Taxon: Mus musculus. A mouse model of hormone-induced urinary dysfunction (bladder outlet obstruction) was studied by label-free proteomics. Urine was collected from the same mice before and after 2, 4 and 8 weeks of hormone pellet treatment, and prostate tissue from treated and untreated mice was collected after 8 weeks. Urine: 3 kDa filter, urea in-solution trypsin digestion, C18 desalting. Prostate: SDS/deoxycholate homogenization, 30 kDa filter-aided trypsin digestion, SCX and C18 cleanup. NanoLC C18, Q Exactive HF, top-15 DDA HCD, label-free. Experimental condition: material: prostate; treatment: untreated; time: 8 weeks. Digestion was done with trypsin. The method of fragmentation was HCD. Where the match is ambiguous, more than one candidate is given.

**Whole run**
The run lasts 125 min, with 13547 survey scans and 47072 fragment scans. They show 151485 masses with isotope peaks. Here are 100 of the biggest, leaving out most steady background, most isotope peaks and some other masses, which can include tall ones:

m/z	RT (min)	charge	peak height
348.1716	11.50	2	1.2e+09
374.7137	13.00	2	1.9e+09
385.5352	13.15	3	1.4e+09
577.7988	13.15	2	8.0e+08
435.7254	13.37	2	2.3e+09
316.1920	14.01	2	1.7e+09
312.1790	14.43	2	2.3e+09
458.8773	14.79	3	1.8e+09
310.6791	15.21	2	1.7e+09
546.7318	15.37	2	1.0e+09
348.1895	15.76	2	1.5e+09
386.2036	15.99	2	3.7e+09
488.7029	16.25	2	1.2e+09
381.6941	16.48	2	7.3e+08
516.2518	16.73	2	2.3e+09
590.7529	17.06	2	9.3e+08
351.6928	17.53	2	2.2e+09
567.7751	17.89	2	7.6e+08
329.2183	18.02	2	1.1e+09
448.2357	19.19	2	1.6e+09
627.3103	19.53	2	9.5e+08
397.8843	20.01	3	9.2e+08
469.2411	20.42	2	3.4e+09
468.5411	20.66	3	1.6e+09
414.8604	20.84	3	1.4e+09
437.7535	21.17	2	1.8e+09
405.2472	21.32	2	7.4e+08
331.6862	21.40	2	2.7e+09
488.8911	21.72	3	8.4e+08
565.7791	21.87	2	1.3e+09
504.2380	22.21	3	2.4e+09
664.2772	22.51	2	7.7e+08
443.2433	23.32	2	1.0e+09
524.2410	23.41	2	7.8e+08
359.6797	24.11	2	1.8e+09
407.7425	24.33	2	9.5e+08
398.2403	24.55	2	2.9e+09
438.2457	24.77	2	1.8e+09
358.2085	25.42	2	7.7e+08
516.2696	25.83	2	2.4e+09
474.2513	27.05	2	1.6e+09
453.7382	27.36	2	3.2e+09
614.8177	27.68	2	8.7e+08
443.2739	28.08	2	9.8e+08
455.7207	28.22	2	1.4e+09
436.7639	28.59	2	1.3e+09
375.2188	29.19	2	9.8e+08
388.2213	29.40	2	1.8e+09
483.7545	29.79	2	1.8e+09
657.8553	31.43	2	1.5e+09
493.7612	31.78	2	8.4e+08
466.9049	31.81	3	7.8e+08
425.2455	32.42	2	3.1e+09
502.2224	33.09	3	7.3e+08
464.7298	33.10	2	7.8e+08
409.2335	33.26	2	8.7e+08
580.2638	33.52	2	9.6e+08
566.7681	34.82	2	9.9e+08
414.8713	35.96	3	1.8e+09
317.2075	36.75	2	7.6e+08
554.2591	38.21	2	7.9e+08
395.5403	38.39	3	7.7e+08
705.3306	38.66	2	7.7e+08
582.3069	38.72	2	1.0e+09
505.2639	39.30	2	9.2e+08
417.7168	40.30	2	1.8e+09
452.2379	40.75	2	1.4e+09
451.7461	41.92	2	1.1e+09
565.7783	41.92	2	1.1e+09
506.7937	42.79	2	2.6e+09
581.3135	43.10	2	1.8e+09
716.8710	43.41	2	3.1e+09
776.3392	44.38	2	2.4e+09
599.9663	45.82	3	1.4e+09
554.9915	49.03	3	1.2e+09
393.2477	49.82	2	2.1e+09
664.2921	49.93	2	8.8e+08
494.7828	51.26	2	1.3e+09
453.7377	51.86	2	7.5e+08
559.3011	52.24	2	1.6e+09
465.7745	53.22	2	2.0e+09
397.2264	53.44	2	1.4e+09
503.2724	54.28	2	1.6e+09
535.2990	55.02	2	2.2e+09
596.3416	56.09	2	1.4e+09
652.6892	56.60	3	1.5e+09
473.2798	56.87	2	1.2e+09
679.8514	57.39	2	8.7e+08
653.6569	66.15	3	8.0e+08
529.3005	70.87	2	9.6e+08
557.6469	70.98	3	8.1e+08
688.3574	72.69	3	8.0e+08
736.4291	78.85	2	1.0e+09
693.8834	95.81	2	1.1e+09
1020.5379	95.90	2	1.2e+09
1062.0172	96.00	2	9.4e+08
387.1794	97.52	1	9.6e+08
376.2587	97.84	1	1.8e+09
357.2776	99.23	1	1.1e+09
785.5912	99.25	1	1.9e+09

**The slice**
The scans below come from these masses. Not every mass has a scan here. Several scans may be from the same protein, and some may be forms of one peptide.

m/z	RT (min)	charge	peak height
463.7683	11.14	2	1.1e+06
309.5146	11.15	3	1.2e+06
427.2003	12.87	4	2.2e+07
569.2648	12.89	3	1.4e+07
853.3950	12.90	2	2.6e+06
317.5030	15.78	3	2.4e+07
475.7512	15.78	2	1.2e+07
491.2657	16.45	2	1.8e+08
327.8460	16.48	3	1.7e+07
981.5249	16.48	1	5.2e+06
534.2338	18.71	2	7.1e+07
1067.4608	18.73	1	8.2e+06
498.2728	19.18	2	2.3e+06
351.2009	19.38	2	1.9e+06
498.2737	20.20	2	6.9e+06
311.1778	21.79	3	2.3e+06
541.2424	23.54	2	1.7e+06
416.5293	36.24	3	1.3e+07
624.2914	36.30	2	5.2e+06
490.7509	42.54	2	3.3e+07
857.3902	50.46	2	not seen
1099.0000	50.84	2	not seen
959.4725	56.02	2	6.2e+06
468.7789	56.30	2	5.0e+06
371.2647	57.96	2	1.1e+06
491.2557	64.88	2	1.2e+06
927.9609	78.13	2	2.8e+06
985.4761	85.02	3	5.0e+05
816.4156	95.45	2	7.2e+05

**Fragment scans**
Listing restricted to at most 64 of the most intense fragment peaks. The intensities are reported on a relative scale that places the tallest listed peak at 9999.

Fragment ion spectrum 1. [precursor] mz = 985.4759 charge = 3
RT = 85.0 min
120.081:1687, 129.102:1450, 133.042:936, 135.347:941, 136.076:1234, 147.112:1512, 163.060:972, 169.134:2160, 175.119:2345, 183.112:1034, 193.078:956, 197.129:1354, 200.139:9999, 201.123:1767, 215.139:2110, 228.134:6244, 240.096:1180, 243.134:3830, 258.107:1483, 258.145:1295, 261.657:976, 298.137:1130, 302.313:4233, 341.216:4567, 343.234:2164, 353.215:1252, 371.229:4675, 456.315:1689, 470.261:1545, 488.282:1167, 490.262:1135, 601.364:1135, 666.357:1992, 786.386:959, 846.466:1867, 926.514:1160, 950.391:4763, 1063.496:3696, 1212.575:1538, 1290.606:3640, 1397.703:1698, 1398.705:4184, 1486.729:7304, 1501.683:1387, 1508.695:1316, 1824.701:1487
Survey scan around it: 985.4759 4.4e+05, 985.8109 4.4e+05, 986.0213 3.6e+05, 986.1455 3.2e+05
Ions assigned: 147.11: y1 | 488.28: y4 | 601.36: y5 | 846.47: y8 | 228.13: b2 | 341.22: b3 | 470.26: b4 | 129.10: y1-18 | 200.14: a2 | 133.04: imm(C(cam))
Best hit: NLLEVSEVEQELAC(+57.02)QNDHSSALQNVK
How sure: 90%
Other candidates: -
From: Vacuolar protein sorting-associated protein 45 (Vps45, P97390)

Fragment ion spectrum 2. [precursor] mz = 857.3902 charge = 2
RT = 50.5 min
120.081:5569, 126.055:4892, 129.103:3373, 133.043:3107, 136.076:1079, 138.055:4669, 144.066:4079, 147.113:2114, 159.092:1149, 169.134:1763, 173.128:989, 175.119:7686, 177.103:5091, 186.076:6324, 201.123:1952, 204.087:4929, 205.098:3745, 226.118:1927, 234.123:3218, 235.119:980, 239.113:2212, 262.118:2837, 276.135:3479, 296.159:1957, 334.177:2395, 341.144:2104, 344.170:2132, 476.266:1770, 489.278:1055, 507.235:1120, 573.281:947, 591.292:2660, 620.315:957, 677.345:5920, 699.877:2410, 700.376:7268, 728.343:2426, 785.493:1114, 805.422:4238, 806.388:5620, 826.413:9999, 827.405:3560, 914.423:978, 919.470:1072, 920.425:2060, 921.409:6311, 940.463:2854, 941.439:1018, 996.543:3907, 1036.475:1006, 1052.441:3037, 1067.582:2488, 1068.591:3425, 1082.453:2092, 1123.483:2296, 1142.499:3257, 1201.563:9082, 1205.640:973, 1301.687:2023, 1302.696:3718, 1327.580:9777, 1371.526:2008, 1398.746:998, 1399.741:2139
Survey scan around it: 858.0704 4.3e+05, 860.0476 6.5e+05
Ions assigned: 175.12: y1 | 591.29: y4 | 728.34: y5 | 914.42: y6 | 1142.50: y8 | 1123.48: b10 | 573.28: y4-18 | 341.14: b4-18 | 159.09: imm(W)
Best hit: ADATNVNNWHWTER
How sure: 90%
Other candidates: -
From: Activator of 90 kDa heat shock protein ATPase homolog 1 (Ahsa1, Q8BK64)

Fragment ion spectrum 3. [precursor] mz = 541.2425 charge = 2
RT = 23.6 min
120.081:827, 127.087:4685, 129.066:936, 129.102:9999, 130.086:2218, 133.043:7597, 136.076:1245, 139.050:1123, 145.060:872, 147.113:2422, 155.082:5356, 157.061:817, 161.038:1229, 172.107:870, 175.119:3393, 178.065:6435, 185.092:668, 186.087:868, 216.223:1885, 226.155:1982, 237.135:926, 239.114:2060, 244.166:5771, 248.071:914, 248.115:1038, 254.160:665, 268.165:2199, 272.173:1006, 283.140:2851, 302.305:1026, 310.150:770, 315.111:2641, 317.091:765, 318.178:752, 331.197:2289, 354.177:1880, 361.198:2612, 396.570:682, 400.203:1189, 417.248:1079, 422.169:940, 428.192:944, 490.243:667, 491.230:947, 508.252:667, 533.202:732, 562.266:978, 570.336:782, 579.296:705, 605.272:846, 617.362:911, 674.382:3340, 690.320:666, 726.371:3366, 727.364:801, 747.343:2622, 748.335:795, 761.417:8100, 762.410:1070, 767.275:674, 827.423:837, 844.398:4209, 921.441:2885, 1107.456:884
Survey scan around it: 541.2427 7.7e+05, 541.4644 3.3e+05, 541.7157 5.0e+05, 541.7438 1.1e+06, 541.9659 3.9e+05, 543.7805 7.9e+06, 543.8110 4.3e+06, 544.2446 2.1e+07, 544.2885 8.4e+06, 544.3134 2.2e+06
Ions assigned: 175.12: y1 | 318.18: y2 | 417.25: y3 | 617.36: y5 | 674.38: y6 | 761.42: y7 | 921.44: y8 | 133.04: a1
Best hit: C(+57.02)C(+57.02)SGSLVE(+14.02)R
How sure: 90%
Other candidates: -
From: Albumin (Alb, P07724)

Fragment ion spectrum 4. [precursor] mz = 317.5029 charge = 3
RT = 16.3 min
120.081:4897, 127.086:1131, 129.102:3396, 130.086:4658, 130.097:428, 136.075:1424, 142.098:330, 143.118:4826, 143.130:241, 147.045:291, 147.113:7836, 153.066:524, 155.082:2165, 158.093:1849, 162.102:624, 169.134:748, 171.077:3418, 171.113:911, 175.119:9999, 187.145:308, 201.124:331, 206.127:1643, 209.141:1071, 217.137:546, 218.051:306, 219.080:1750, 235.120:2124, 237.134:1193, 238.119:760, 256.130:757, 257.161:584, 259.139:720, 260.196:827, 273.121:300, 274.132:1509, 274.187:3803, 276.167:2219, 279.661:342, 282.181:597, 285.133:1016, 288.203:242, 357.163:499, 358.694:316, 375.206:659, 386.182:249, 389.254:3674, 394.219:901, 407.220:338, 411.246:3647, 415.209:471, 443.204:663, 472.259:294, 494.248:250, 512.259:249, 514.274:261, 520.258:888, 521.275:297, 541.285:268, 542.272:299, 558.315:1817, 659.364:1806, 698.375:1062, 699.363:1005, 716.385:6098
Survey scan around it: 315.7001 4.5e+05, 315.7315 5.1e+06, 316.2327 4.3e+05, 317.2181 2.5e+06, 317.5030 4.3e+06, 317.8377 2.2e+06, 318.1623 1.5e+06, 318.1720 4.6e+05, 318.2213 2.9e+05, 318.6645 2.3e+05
Ions assigned: 175.12: y1 | 274.19: y2 | 411.25: y3 | 206.13: y3(2+) | 558.32: y4 | 279.66: y4(2+) | 659.36: y5 | 716.39: y6 | 358.69: y6(2+) | 407.22: y7(2+) | 235.12: b2 | 158.09: y1-17 | 257.16: y2-17 | 394.22: y3-17 | 541.29: y4-17 | 698.38: y6-18 | 699.36: y6-17 | 274.13: b3-18 | 127.09: PG-28 internal | 155.08: PG internal | 209.14: HV-28 internal | 237.13: HV internal | 238.12: PGT-18 internal | 256.13: PGT internal | 285.13: FH internal | 386.18: TFH internal | 443.20: GTFH internal | 120.08: imm(F)
Best hit: HPGTFHVR
How sure: 99%
Other candidates: -
From: Beta-defensin 50 (Defb50, Q6TU36)

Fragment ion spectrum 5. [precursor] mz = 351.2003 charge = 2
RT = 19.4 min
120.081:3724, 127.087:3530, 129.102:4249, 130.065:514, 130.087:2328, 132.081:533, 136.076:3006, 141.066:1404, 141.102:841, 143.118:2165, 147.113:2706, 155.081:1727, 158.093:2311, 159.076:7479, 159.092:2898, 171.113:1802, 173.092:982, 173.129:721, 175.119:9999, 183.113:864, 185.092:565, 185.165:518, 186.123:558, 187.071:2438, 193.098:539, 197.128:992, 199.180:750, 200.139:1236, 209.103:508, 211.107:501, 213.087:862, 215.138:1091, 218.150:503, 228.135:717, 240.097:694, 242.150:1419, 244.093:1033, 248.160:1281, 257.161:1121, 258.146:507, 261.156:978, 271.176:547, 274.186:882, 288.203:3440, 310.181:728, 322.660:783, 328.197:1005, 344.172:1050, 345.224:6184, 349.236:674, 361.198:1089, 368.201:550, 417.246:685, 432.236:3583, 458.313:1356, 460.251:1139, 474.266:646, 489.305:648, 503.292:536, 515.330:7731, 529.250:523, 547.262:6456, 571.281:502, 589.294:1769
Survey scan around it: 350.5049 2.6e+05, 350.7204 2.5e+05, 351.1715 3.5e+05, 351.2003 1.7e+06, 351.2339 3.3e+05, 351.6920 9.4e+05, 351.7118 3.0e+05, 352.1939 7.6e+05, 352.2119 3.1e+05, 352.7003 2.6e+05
Ions assigned: 175.12: y1 | 274.19: y2 | 345.22: y3 | 458.31: y4 | 515.33: y5 | 187.07: b2 | 244.09: b3 | 158.09: y1-17 | 257.16: y2-17 | 328.20: y3-17 | 159.08: a2 | 242.15: AGL internal
Best hit: DAGLAVR
How sure: 99%
Other candidates: -
From: Bifunctional purine biosynthesis protein ATIC (Atic, Q9CWJ9)

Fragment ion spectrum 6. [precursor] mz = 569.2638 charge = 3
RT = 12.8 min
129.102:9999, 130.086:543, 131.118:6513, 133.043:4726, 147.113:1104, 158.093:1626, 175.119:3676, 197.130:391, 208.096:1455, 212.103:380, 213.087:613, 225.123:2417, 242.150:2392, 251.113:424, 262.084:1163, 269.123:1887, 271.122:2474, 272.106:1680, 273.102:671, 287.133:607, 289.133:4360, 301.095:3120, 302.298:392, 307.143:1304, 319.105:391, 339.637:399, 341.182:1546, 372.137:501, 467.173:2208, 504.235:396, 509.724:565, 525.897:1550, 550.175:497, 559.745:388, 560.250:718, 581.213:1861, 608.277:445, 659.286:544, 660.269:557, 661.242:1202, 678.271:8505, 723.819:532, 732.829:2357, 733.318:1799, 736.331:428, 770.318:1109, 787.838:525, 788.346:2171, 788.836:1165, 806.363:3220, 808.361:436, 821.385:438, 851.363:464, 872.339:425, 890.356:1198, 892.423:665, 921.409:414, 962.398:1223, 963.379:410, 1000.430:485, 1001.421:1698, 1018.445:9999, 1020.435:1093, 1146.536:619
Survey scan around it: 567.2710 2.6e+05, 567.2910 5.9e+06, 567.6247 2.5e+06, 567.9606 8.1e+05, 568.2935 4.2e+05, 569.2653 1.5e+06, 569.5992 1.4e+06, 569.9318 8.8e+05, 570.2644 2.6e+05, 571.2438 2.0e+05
Ions assigned: 147.11: y1 | 307.14: y2 | 467.17: y3 | 581.21: y4 | 678.27: y5 | 339.64: y5(2+) | 806.36: y6 | 1018.45: y8 | 509.72: y8(2+) | 1146.54: y9 | 732.83: y12(2+) | 242.15: b2 | 560.25: b5 | 129.10: y1-18 | 130.09: y1-17 | 289.13: y2-18 | 661.24: y5-17 | 1000.43: y8-18 | 1001.42: y8-17 | 723.82: y12-18(2+) | 787.84: y13-18(2+) | 788.35: y13-17(2+) | 225.12: b2-17 | 212.10: PN internal | 213.09: PD internal | 262.08: TC(+57.02) internal | 269.12: QGT-18 internal | 287.13: QGT internal | 301.10: GTC(+57.02)-18 internal | 319.11: GTC(+57.02) internal | 341.18: KPD internal | 133.04: imm(C(cam))
Best hit: LQGTC(+57.02)KPDKPNC(+57.02)C(+57.02)K
How sure: 99%
Other candidates: -
From: Beta-defensin 1 (Defb1, P56386)

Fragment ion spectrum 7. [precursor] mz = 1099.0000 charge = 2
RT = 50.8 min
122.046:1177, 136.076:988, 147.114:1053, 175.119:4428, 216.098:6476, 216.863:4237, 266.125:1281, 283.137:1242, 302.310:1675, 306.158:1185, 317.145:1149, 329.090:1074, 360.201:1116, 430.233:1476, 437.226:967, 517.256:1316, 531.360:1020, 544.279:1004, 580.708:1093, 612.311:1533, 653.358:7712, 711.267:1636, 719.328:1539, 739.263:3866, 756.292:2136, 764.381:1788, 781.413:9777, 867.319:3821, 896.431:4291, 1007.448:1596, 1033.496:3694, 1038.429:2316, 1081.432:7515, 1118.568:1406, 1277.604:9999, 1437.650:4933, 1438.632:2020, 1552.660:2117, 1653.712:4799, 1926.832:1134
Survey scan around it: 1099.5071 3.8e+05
Ions assigned: 175.12: y1 | 306.16: y2 | 653.36: y5 | 781.41: y6 | 896.43: y7 | 1033.50: y8 | 1277.60: y10 | 1437.65: y11 | 719.33: y11(2+) | 1552.66: y12 | 1653.71: y13 | 216.10: b2 | 317.15: b3 | 544.28: b5 | 764.38: y6-17
Best hit: SQTNLTDC(+57.02)PFHDQPHLMR
How sure: 99%
Other candidates: -
From: Cystatin-C (Cst3, P21460)

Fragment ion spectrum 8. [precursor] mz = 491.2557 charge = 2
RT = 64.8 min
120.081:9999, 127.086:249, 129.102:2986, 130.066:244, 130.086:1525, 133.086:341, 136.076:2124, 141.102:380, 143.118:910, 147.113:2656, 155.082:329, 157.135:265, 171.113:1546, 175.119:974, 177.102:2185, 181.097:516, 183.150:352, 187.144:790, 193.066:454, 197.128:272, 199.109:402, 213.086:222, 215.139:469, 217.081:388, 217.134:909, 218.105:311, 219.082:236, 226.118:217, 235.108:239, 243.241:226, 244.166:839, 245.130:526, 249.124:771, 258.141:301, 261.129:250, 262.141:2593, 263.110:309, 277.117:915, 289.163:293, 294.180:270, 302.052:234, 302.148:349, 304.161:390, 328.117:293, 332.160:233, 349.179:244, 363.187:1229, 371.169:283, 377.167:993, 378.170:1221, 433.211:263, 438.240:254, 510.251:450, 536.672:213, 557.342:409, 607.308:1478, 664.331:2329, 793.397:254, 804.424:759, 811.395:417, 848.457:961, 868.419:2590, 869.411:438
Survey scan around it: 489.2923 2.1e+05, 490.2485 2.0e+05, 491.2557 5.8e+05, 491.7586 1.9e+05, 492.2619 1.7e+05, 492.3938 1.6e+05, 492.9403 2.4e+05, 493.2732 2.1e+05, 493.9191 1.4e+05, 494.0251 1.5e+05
Ions assigned: 147.11: y1 | 363.19: y3 | 510.25: y4 | 607.31: y5 | 304.16: y5(2+) | 664.33: y6 | 811.40: y7 | 868.42: y8 | 171.11: b2 | 129.10: y1-18 | 130.09: y1-17 | 258.14: y2-18 | 793.40: y7-18 | 143.12: a2 | 127.09: GP-28 internal | 155.08: GP internal | 217.08: SE internal | 217.13: PF-28 internal | 235.11: FS internal | 245.13: PF internal | 302.15: FGP internal | 332.16: PFS internal | 120.08: imm(F)
Best hit: IGFGPFSEK
How sure: 99%
Other candidates: -
From: Fibronectin type-III domain-containing protein 3A (Fndc3a, Q8BX90)

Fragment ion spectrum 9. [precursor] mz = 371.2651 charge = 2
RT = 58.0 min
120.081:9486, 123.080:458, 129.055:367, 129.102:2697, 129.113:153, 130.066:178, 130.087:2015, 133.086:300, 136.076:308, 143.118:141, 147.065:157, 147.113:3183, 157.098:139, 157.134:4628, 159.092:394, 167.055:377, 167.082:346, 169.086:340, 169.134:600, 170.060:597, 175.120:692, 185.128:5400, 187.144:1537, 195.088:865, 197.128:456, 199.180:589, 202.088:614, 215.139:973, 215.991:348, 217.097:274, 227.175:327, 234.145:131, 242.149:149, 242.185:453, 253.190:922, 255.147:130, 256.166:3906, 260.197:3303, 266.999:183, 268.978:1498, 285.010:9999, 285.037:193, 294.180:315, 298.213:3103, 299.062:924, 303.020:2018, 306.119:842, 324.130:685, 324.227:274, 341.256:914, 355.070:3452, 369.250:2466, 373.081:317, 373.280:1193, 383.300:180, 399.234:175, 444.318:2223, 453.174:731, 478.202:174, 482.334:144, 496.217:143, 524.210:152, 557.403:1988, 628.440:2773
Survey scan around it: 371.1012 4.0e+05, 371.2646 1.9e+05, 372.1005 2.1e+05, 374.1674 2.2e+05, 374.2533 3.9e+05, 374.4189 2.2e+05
Ions assigned: 147.11: y1 | 260.20: y2 | 373.28: y3 | 444.32: y4 | 557.40: y5 | 628.44: y6 | 185.13: b2 | 298.21: b3 | 369.25: b4 | 482.33: b5 | 129.10: y1-18 | 130.09: y1-17 | 242.19: y2-18 | 157.13: a2 | 341.26: a4 | 256.17: AIA internal
Best hit: IAIALIK
How sure: 85%
Other candidates: IAIALLK (10%)
I/L variants: identical fragment masses.
From: Choline transporter-like protein 2 (Slc44a2, Q8BY89) (or a close relative)

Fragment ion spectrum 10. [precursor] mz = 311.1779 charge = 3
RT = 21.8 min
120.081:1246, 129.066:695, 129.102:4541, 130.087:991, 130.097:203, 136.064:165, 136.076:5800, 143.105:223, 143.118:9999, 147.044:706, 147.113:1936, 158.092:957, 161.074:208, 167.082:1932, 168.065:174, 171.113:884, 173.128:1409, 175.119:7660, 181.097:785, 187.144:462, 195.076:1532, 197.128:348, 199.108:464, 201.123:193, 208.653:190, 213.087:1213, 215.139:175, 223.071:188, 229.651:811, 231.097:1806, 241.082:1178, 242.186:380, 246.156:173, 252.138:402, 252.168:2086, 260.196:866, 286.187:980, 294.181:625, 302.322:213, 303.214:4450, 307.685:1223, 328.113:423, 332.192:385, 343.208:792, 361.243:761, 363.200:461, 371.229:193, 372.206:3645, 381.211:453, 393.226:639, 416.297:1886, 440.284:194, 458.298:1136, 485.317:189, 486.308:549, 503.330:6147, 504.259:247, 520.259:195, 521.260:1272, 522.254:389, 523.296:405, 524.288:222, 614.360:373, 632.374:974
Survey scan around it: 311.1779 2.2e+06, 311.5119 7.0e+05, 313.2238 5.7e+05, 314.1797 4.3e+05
Ions assigned: 175.12: y1 | 303.21: y2 | 416.30: y3 | 208.65: y3(2+) | 503.33: y4 | 252.17: y4(2+) | 632.37: y5 | 381.21: y6(2+) | 171.11: b2 | 158.09: y1-17 | 286.19: y2-17 | 485.32: y4-18 | 486.31: y4-17 | 614.36: y5-18 | 307.69: y5-18(2+) | 372.21: y6-18(2+) | 143.12: a2 | 173.13: SL-28 internal | 201.12: SL internal | 242.19: LK internal
Best hit: GIEESLKR
How sure: 99%
Other candidates: -
From: Hydroxyacyl-coenzyme A dehydrogenase, mitochondrial (Hadh, Q61425)

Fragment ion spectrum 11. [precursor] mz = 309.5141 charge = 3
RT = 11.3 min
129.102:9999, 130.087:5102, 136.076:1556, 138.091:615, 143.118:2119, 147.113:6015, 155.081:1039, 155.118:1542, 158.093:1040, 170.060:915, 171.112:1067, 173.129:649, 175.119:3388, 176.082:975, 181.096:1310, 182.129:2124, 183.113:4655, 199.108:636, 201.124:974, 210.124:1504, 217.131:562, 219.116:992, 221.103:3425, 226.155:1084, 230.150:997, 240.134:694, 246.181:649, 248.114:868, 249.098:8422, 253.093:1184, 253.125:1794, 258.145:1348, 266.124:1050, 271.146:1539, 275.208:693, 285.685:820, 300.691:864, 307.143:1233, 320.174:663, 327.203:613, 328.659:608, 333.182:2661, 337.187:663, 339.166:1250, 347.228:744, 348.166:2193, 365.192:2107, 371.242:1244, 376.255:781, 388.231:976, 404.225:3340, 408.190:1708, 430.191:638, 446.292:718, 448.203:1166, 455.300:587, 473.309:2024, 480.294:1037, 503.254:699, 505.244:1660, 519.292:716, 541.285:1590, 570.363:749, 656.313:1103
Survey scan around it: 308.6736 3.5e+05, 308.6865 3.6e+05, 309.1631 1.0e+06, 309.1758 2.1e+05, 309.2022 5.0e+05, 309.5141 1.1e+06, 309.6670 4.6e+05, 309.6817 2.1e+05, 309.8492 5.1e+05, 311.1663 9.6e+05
Ions assigned: 147.11: y1 | 275.21: y2 | 376.26: y3 | 473.31: y4 | 570.36: y5 | 285.69: y5(2+) | 129.10: y1-18 | 130.09: y1-17 | 455.30: y4-18 | 210.12: b2-18 | 339.17: b3-18
Best hit: QVEPPTKK
How sure: 99%
Other candidates: -
From: Elongation factor 1-delta (Eef1d, P57776)

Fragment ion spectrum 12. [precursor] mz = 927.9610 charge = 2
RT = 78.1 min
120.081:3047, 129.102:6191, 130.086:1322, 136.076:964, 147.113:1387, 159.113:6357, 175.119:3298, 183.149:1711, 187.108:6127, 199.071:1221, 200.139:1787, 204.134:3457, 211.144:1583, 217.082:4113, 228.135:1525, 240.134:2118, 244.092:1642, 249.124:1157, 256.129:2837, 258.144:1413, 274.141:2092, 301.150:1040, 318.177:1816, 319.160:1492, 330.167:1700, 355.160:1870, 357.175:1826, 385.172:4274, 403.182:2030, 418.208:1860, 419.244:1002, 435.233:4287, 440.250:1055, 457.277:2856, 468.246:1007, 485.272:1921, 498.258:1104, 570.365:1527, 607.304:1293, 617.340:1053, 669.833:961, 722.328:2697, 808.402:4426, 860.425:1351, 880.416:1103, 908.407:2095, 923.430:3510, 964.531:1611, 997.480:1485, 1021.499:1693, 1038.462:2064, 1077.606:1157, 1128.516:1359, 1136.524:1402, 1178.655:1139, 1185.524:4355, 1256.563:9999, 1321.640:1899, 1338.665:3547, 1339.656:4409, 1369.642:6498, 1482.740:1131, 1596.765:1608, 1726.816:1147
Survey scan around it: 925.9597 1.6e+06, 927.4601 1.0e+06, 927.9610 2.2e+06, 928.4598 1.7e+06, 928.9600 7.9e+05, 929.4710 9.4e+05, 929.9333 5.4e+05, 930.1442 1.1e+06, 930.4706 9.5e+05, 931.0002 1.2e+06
Ions assigned: 175.12: y1 | 435.23: y3 | 808.40: y6 | 923.43: y7 | 1038.46: y8 | 1185.52: y9 | 1256.56: y10 | 1369.64: y11 | 1482.74: y12 | 1596.77: y13 | 258.14: b2 | 485.27: b4 | 418.21: y3-17 | 240.13: b2-18 | 355.16: b3-17 | 468.25: b4-17 | 457.28: a4 | 357.18: ENI internal | 120.08: imm(F) | 136.08: imm(Y)
Best hit: KENIIAFDDMIEPYR with an M+1 precursor
How sure: 99%
Other candidates: -
From: Solute carrier family 12 member 2 (Slc12a2, P55012)

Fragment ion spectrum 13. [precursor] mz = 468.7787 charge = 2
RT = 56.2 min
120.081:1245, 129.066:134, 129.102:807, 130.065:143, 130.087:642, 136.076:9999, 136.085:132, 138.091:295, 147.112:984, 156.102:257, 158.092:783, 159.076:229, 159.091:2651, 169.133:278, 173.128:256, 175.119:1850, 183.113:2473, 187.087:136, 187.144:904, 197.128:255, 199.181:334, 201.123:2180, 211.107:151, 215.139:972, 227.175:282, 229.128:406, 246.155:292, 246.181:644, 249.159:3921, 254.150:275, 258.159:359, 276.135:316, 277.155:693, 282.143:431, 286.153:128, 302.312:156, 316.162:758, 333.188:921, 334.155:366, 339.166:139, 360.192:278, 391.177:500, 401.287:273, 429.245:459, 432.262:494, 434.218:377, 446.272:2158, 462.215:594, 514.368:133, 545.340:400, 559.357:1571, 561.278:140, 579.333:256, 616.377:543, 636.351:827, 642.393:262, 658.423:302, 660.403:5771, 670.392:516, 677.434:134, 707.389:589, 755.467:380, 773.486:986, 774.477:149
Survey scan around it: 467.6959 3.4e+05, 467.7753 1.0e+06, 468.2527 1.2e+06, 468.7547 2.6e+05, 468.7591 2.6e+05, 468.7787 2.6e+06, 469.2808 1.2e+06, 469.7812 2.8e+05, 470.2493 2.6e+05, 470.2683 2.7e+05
Ions assigned: 175.12: y1 | 246.16: y2 | 333.19: y3 | 446.27: y4 | 559.36: y5 | 660.40: y6 | 773.49: y7 | 277.16: b2 | 158.09: y1-17 | 229.13: y2-17 | 316.16: y3-17 | 429.25: y4-17 | 642.39: y6-18 | 360.19: b3-18 | 249.16: a2 | 159.08: SA internal | 173.13: LS-28 internal | 183.11: LS-18 internal | 187.14: LT-28 internal | 197.13: LT-18 internal | 199.18: LL-28 internal | 201.12: LS internal | 215.14: LT internal | 227.18: LL internal | 136.08: imm(Y)
Best hit: YLTLLSAR
How sure: 99%
Other candidates: -
From: Choline transporter-like protein 2 (Slc44a2, Q8BY89)

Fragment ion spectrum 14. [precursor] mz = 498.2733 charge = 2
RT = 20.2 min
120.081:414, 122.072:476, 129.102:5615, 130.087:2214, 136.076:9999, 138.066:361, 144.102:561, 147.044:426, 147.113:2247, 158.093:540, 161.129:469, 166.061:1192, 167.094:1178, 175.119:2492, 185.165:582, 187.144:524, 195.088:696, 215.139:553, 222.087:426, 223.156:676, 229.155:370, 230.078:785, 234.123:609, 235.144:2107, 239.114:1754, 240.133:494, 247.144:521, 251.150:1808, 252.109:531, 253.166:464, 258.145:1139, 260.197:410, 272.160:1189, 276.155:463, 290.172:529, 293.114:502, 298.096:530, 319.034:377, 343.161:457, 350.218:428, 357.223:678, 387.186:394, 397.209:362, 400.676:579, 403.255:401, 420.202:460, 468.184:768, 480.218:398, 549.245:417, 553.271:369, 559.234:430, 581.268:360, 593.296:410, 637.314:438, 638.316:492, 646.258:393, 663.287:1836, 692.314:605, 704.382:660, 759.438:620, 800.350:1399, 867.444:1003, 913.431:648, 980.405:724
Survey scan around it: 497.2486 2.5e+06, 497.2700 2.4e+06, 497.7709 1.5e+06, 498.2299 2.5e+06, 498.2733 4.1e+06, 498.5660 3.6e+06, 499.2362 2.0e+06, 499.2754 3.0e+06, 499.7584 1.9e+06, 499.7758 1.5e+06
Ions assigned: 147.11: y1 | 290.17: y2 | 403.26: y3 | 704.38: y6 | 867.44: y7 | 593.30: b5 | 129.10: y1-18 | 130.09: y1-17 | 272.16: y2-18 | 136.08: imm(Y)
Best hit: KYEATLE(+14.02)K
How sure: 85%
Other candidates: -
From: Albumin (Alb, P07724)

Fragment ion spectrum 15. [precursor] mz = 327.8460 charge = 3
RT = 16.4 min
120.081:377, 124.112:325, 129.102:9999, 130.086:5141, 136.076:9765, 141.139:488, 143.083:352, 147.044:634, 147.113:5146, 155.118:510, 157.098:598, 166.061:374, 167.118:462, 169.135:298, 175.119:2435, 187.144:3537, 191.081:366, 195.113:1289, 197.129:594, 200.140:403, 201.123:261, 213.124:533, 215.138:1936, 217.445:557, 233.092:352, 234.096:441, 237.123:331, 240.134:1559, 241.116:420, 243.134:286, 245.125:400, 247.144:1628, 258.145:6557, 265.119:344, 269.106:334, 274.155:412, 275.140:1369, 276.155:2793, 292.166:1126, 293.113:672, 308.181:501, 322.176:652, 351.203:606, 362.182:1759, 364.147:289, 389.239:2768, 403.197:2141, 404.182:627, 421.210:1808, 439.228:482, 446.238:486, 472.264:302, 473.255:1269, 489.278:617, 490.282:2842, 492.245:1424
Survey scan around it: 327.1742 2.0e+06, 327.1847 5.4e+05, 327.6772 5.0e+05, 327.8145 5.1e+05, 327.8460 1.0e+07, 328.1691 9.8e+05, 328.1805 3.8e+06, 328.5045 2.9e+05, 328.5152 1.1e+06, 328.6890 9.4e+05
Relative to scan 14, the neutral mass is about 14.02 Da lighter. The peaks in common include scan 14's y1. Moved by the same mass: that scan's y2 to 276.16, y3 to 389.24.
Ions assigned: 147.11: y1 | 276.16: y2 | 389.24: y3 | 490.28: y4 | 292.17: b2 | 421.21: b3 | 492.25: b4 | 129.10: y1-18 | 130.09: y1-17 | 258.15: y2-18 | 473.26: y4-17 | 274.16: b2-18 | 275.14: b2-17 | 403.20: b3-18 | 404.18: b3-17 | 187.14: TL-28 internal | 197.13: TL-18 internal | 215.14: TL internal | 243.13: LE internal | 265.12: YE-28 internal | 293.11: YE internal | 364.15: YEA internal | 136.08: imm(Y)
Best hit: KYEATLEK
How sure: 99%
Other candidates: -
From: Albumin (Alb, P07724)

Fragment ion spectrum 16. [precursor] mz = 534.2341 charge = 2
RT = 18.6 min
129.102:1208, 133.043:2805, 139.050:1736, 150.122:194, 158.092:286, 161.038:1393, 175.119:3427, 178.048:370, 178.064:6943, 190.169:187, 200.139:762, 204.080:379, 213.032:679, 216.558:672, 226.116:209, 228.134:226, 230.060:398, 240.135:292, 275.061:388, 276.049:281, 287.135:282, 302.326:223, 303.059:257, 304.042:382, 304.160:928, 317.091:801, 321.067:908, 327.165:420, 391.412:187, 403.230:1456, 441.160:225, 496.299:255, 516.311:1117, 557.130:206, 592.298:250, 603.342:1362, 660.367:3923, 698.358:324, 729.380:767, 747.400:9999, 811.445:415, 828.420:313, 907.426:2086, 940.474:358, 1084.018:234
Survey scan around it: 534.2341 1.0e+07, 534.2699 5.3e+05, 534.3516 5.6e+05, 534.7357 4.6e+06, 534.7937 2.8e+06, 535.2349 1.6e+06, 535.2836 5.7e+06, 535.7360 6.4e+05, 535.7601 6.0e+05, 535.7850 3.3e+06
Against scan 3, this peptide measures about 14.02 Da lighter. Shared peaks include that scan's y1. Shifted by that mass: that scan's y2 to 304.16, y3 to 403.23, y5 to 603.34, y6 to 660.37, y7 to 747.40.
Ions assigned: 175.12: y1 | 304.16: y2 | 403.23: y3 | 516.31: y4 | 603.34: y5 | 660.37: y6 | 747.40: y7 | 907.43: y8 | 321.07: b2 | 158.09: y1-17 | 287.14: y2-17 | 729.38: y7-18 | 303.06: b2-18 | 133.04: a1
Best hit: C(+57.02)C(+57.02)SGSLVER
How sure: 99%
Other candidates: -
From: Albumin (Alb, P07724)

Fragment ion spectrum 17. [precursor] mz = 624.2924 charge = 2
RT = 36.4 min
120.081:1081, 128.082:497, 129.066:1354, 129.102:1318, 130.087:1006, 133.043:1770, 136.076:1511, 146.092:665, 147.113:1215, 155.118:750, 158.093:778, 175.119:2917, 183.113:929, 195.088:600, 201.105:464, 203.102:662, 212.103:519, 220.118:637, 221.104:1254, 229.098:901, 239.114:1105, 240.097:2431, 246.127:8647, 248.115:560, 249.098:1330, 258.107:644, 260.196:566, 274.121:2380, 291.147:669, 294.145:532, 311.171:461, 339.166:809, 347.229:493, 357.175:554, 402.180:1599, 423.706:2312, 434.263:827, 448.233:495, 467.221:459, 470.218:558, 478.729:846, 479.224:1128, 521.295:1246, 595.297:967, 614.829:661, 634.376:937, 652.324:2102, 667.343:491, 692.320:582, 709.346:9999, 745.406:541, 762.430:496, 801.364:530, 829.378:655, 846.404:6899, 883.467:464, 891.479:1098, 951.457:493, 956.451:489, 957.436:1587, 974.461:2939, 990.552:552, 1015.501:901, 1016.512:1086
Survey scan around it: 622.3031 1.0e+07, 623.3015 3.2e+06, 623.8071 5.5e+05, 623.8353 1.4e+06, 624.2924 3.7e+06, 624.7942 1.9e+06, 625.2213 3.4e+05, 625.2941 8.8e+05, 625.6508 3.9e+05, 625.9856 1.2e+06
Ions assigned: 175.12: y1 | 448.23: y3 | 595.30: y4 | 652.32: y5 | 709.35: y6 | 846.40: y7 | 423.71: y7(2+) | 974.46: y8 | 274.12: b2 | 402.18: b3 | 158.09: y1-17 | 692.32: y6-17 | 829.38: y7-17 | 957.44: y8-17 | 479.22: y8-17(2+) | 133.04: a1 | 246.13: a2 | 195.09: HG internal | 120.08: imm(F)
Best hit: C(+57.02)LQHGGFC(+57.02)LR
How sure: 99%
Other candidates: -
From: Beta-defensin 1 (Defb1, P56386)

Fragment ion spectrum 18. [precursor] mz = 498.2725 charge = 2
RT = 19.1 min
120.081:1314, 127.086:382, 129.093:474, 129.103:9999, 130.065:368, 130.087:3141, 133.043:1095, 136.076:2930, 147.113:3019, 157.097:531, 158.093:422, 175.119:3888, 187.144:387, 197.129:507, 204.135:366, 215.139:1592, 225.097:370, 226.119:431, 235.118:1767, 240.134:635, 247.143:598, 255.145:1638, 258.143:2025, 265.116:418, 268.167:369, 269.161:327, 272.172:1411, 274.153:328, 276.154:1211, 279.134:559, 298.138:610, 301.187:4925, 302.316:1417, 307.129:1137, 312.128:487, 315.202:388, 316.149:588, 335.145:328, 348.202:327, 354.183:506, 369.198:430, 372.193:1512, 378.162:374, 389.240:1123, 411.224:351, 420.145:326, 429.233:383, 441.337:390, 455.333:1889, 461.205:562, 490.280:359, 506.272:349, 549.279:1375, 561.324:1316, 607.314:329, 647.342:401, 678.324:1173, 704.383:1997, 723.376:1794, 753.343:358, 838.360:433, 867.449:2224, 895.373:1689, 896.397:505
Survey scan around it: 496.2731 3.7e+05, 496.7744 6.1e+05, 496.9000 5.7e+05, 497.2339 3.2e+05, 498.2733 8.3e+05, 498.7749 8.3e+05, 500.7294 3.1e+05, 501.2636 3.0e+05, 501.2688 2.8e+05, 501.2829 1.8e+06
The same precursor as scan 14. A modification may sit on another residue here, which would move the fragments between the two sites. Shared peaks include scan 14's y1, y6 and y7.
Ions assigned: 147.11: y1 | 276.15: y2 | 389.24: y3 | 561.32: y5 | 704.38: y6 | 867.45: y7 | 607.31: b5 | 129.10: y1-18 | 130.09: y1-17 | 258.14: y2-18 | 274.15: b2-18 | 298.14: E(+14.02)AT-18 internal | 316.15: E(+14.02)AT internal | 429.23: E(+14.02)ATL internal | 136.08: imm(Y)
Best hit: KYE(+14.02)ATLEK
How sure: 90%
Other candidates: -
From: Albumin (Alb, P07724)

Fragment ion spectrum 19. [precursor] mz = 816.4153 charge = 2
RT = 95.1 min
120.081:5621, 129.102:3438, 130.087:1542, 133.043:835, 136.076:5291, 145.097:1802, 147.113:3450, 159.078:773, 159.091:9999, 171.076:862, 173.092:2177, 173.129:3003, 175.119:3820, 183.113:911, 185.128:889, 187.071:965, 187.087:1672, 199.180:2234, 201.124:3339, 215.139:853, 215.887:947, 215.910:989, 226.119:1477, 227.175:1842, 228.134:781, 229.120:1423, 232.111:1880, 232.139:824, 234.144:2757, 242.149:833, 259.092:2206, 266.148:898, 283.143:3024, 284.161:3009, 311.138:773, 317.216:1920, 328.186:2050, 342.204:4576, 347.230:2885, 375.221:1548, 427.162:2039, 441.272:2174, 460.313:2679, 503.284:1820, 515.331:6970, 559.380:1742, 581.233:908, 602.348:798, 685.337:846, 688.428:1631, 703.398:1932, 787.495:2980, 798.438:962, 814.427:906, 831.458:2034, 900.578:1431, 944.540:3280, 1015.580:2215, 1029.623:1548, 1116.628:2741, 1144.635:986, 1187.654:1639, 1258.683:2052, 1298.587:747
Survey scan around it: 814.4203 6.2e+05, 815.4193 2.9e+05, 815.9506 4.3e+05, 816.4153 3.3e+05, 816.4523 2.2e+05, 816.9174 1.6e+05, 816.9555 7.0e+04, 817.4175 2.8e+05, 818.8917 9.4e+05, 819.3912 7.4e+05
Ions assigned: 147.11: y1 | 317.22: y3 | 503.28: y5 | 602.35: y6 | 703.40: y7 | 831.46: y8 | 944.54: y9 | 1015.58: y10 | 1116.63: y11 | 1187.65: y12 | 259.09: b2 | 129.10: y1-18 | 130.09: y1-17 | 814.43: y8-17 | 427.16: b3-18 | 1298.59: b12-17 | 159.09: imm(W)
Best hit: EEWATAIQTVADGLK
How sure: 99%
Other candidates: -
From: RAC-alpha serine/threonine-protein kinase (Akt1, P31750)

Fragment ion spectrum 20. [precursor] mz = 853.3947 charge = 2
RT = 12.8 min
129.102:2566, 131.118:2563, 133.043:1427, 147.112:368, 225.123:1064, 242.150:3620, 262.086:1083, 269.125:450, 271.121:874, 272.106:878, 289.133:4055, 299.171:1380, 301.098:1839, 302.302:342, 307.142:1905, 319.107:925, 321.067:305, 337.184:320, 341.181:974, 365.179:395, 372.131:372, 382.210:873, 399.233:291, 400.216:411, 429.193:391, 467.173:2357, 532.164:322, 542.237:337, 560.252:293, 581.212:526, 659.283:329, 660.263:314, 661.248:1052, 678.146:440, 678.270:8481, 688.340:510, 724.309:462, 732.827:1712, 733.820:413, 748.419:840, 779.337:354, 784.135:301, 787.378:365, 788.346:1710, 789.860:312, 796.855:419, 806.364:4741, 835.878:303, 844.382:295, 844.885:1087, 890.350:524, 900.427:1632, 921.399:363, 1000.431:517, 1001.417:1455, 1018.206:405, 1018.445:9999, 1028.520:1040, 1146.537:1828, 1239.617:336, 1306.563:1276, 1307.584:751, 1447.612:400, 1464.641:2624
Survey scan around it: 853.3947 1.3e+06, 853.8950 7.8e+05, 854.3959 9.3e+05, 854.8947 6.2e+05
The same neutral mass as scan 6, in a different charge state and at about the same time. The peaks in common include that scan's y2, y3, y4, y5, y6, y8, y9 and y12(2+).
Ions assigned: 147.11: y1 | 307.14: y2 | 467.17: y3 | 581.21: y4 | 678.27: y5 | 806.36: y6 | 921.40: y7 | 1018.45: y8 | 1146.54: y9 | 1306.56: y10 | 1464.64: y12 | 732.83: y12(2+) | 796.86: y13(2+) | 242.15: b2 | 299.17: b3 | 400.22: b4 | 560.25: b5 | 688.34: b6 | 900.43: b8 | 1028.52: b9 | 1239.62: b11 | 129.10: y1-18 | 289.13: y2-18 | 661.25: y5-17 | 1000.43: y8-18 | 1001.42: y8-17 | 1447.61: y12-17 | 724.31: y12-17(2+) | 788.35: y13-17(2+) | 225.12: b2-17 | 382.21: b4-18 | 542.24: b5-18 | 844.38: p-18(2+) | 844.89: p-17(2+) | 262.09: TC(+57.02) internal | 301.10: GTC(+57.02)-18 internal | 319.11: GTC(+57.02) internal | 321.07: C(+57.02)C(+57.02) internal | 341.18: KPD internal | 372.13: PNC(+57.02) internal | 532.16: PNC(+57.02)C(+57.02) internal | 133.04: imm(C(cam))
Best hit: LQGTC(+57.02)KPDKPNC(+57.02)C(+57.02)K
How sure: 99%
Other candidates: -
From: Beta-defensin 1 (Defb1, P56386)

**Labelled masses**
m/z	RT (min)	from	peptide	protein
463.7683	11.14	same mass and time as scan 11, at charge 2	QVEPPTKK	Eef1d
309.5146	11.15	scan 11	QVEPPTKK	Eef1d
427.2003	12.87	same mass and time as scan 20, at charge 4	LQGTC(+57.02)KPDKPNC(+57.02)C(+57.02)K	Defb1
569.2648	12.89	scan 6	LQGTC(+57.02)KPDKPNC(+57.02)C(+57.02)K	Defb1
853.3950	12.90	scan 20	LQGTC(+57.02)KPDKPNC(+57.02)C(+57.02)K	Defb1
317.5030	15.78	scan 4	HPGTFHVR	Defb50
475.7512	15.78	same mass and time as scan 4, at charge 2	HPGTFHVR	Defb50
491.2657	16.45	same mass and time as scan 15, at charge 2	KYEATLEK	Alb
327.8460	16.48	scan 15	KYEATLEK	Alb
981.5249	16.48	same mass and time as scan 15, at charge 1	KYEATLEK	Alb
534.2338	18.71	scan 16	C(+57.02)C(+57.02)SGSLVER	Alb
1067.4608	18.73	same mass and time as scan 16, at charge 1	C(+57.02)C(+57.02)SGSLVER	Alb
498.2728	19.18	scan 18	KYE(+14.02)ATLEK	Alb
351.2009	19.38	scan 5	DAGLAVR	Atic
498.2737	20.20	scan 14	KYEATLE(+14.02)K	Alb
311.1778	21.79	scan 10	GIEESLKR	Hadh
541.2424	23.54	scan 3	C(+57.02)C(+57.02)SGSLVE(+14.02)R	Alb
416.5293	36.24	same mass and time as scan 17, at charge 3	C(+57.02)LQHGGFC(+57.02)LR	Defb1
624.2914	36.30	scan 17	C(+57.02)LQHGGFC(+57.02)LR	Defb1
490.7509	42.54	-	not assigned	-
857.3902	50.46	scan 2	ADATNVNNWHWTER	Ahsa1
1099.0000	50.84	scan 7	SQTNLTDC(+57.02)PFHDQPHLMR	Cst3
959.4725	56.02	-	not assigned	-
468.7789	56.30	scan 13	YLTLLSAR	Slc44a2
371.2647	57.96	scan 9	IAIALIK	Slc44a2 (or a close relative)
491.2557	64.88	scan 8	IGFGPFSEK	Fndc3a
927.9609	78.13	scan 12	KENIIAFDDMIEPYR with an M+1 precursor	Slc12a2
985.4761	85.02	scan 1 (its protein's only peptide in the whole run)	NLLEVSEVEQELAC(+57.02)QNDHSSALQNVK	Vps45 (rests on one peptide)
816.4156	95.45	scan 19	EEWATAIQTVADGLK	Akt1

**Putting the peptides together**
- Scans 3, 14, 15, 16 and 18: 2 peptides of Albumin (Alb, P07724). These scans cover residues 376-383 and 500-508 of its 608 residues.
- Scans 6, 17 and 20: 2 peptides of Beta-defensin 1 (Defb1, P56386). These scans cover residues 37-46 and 55-68 of its 69 residues.
- Scans 9 and 13: 2 peptides of Choline transporter-like protein 2 (Slc44a2, Q8BY89). These scans cover residues 120-127 and 342-348 of its 706 residues. 1 of the peptides could also come from a close relative.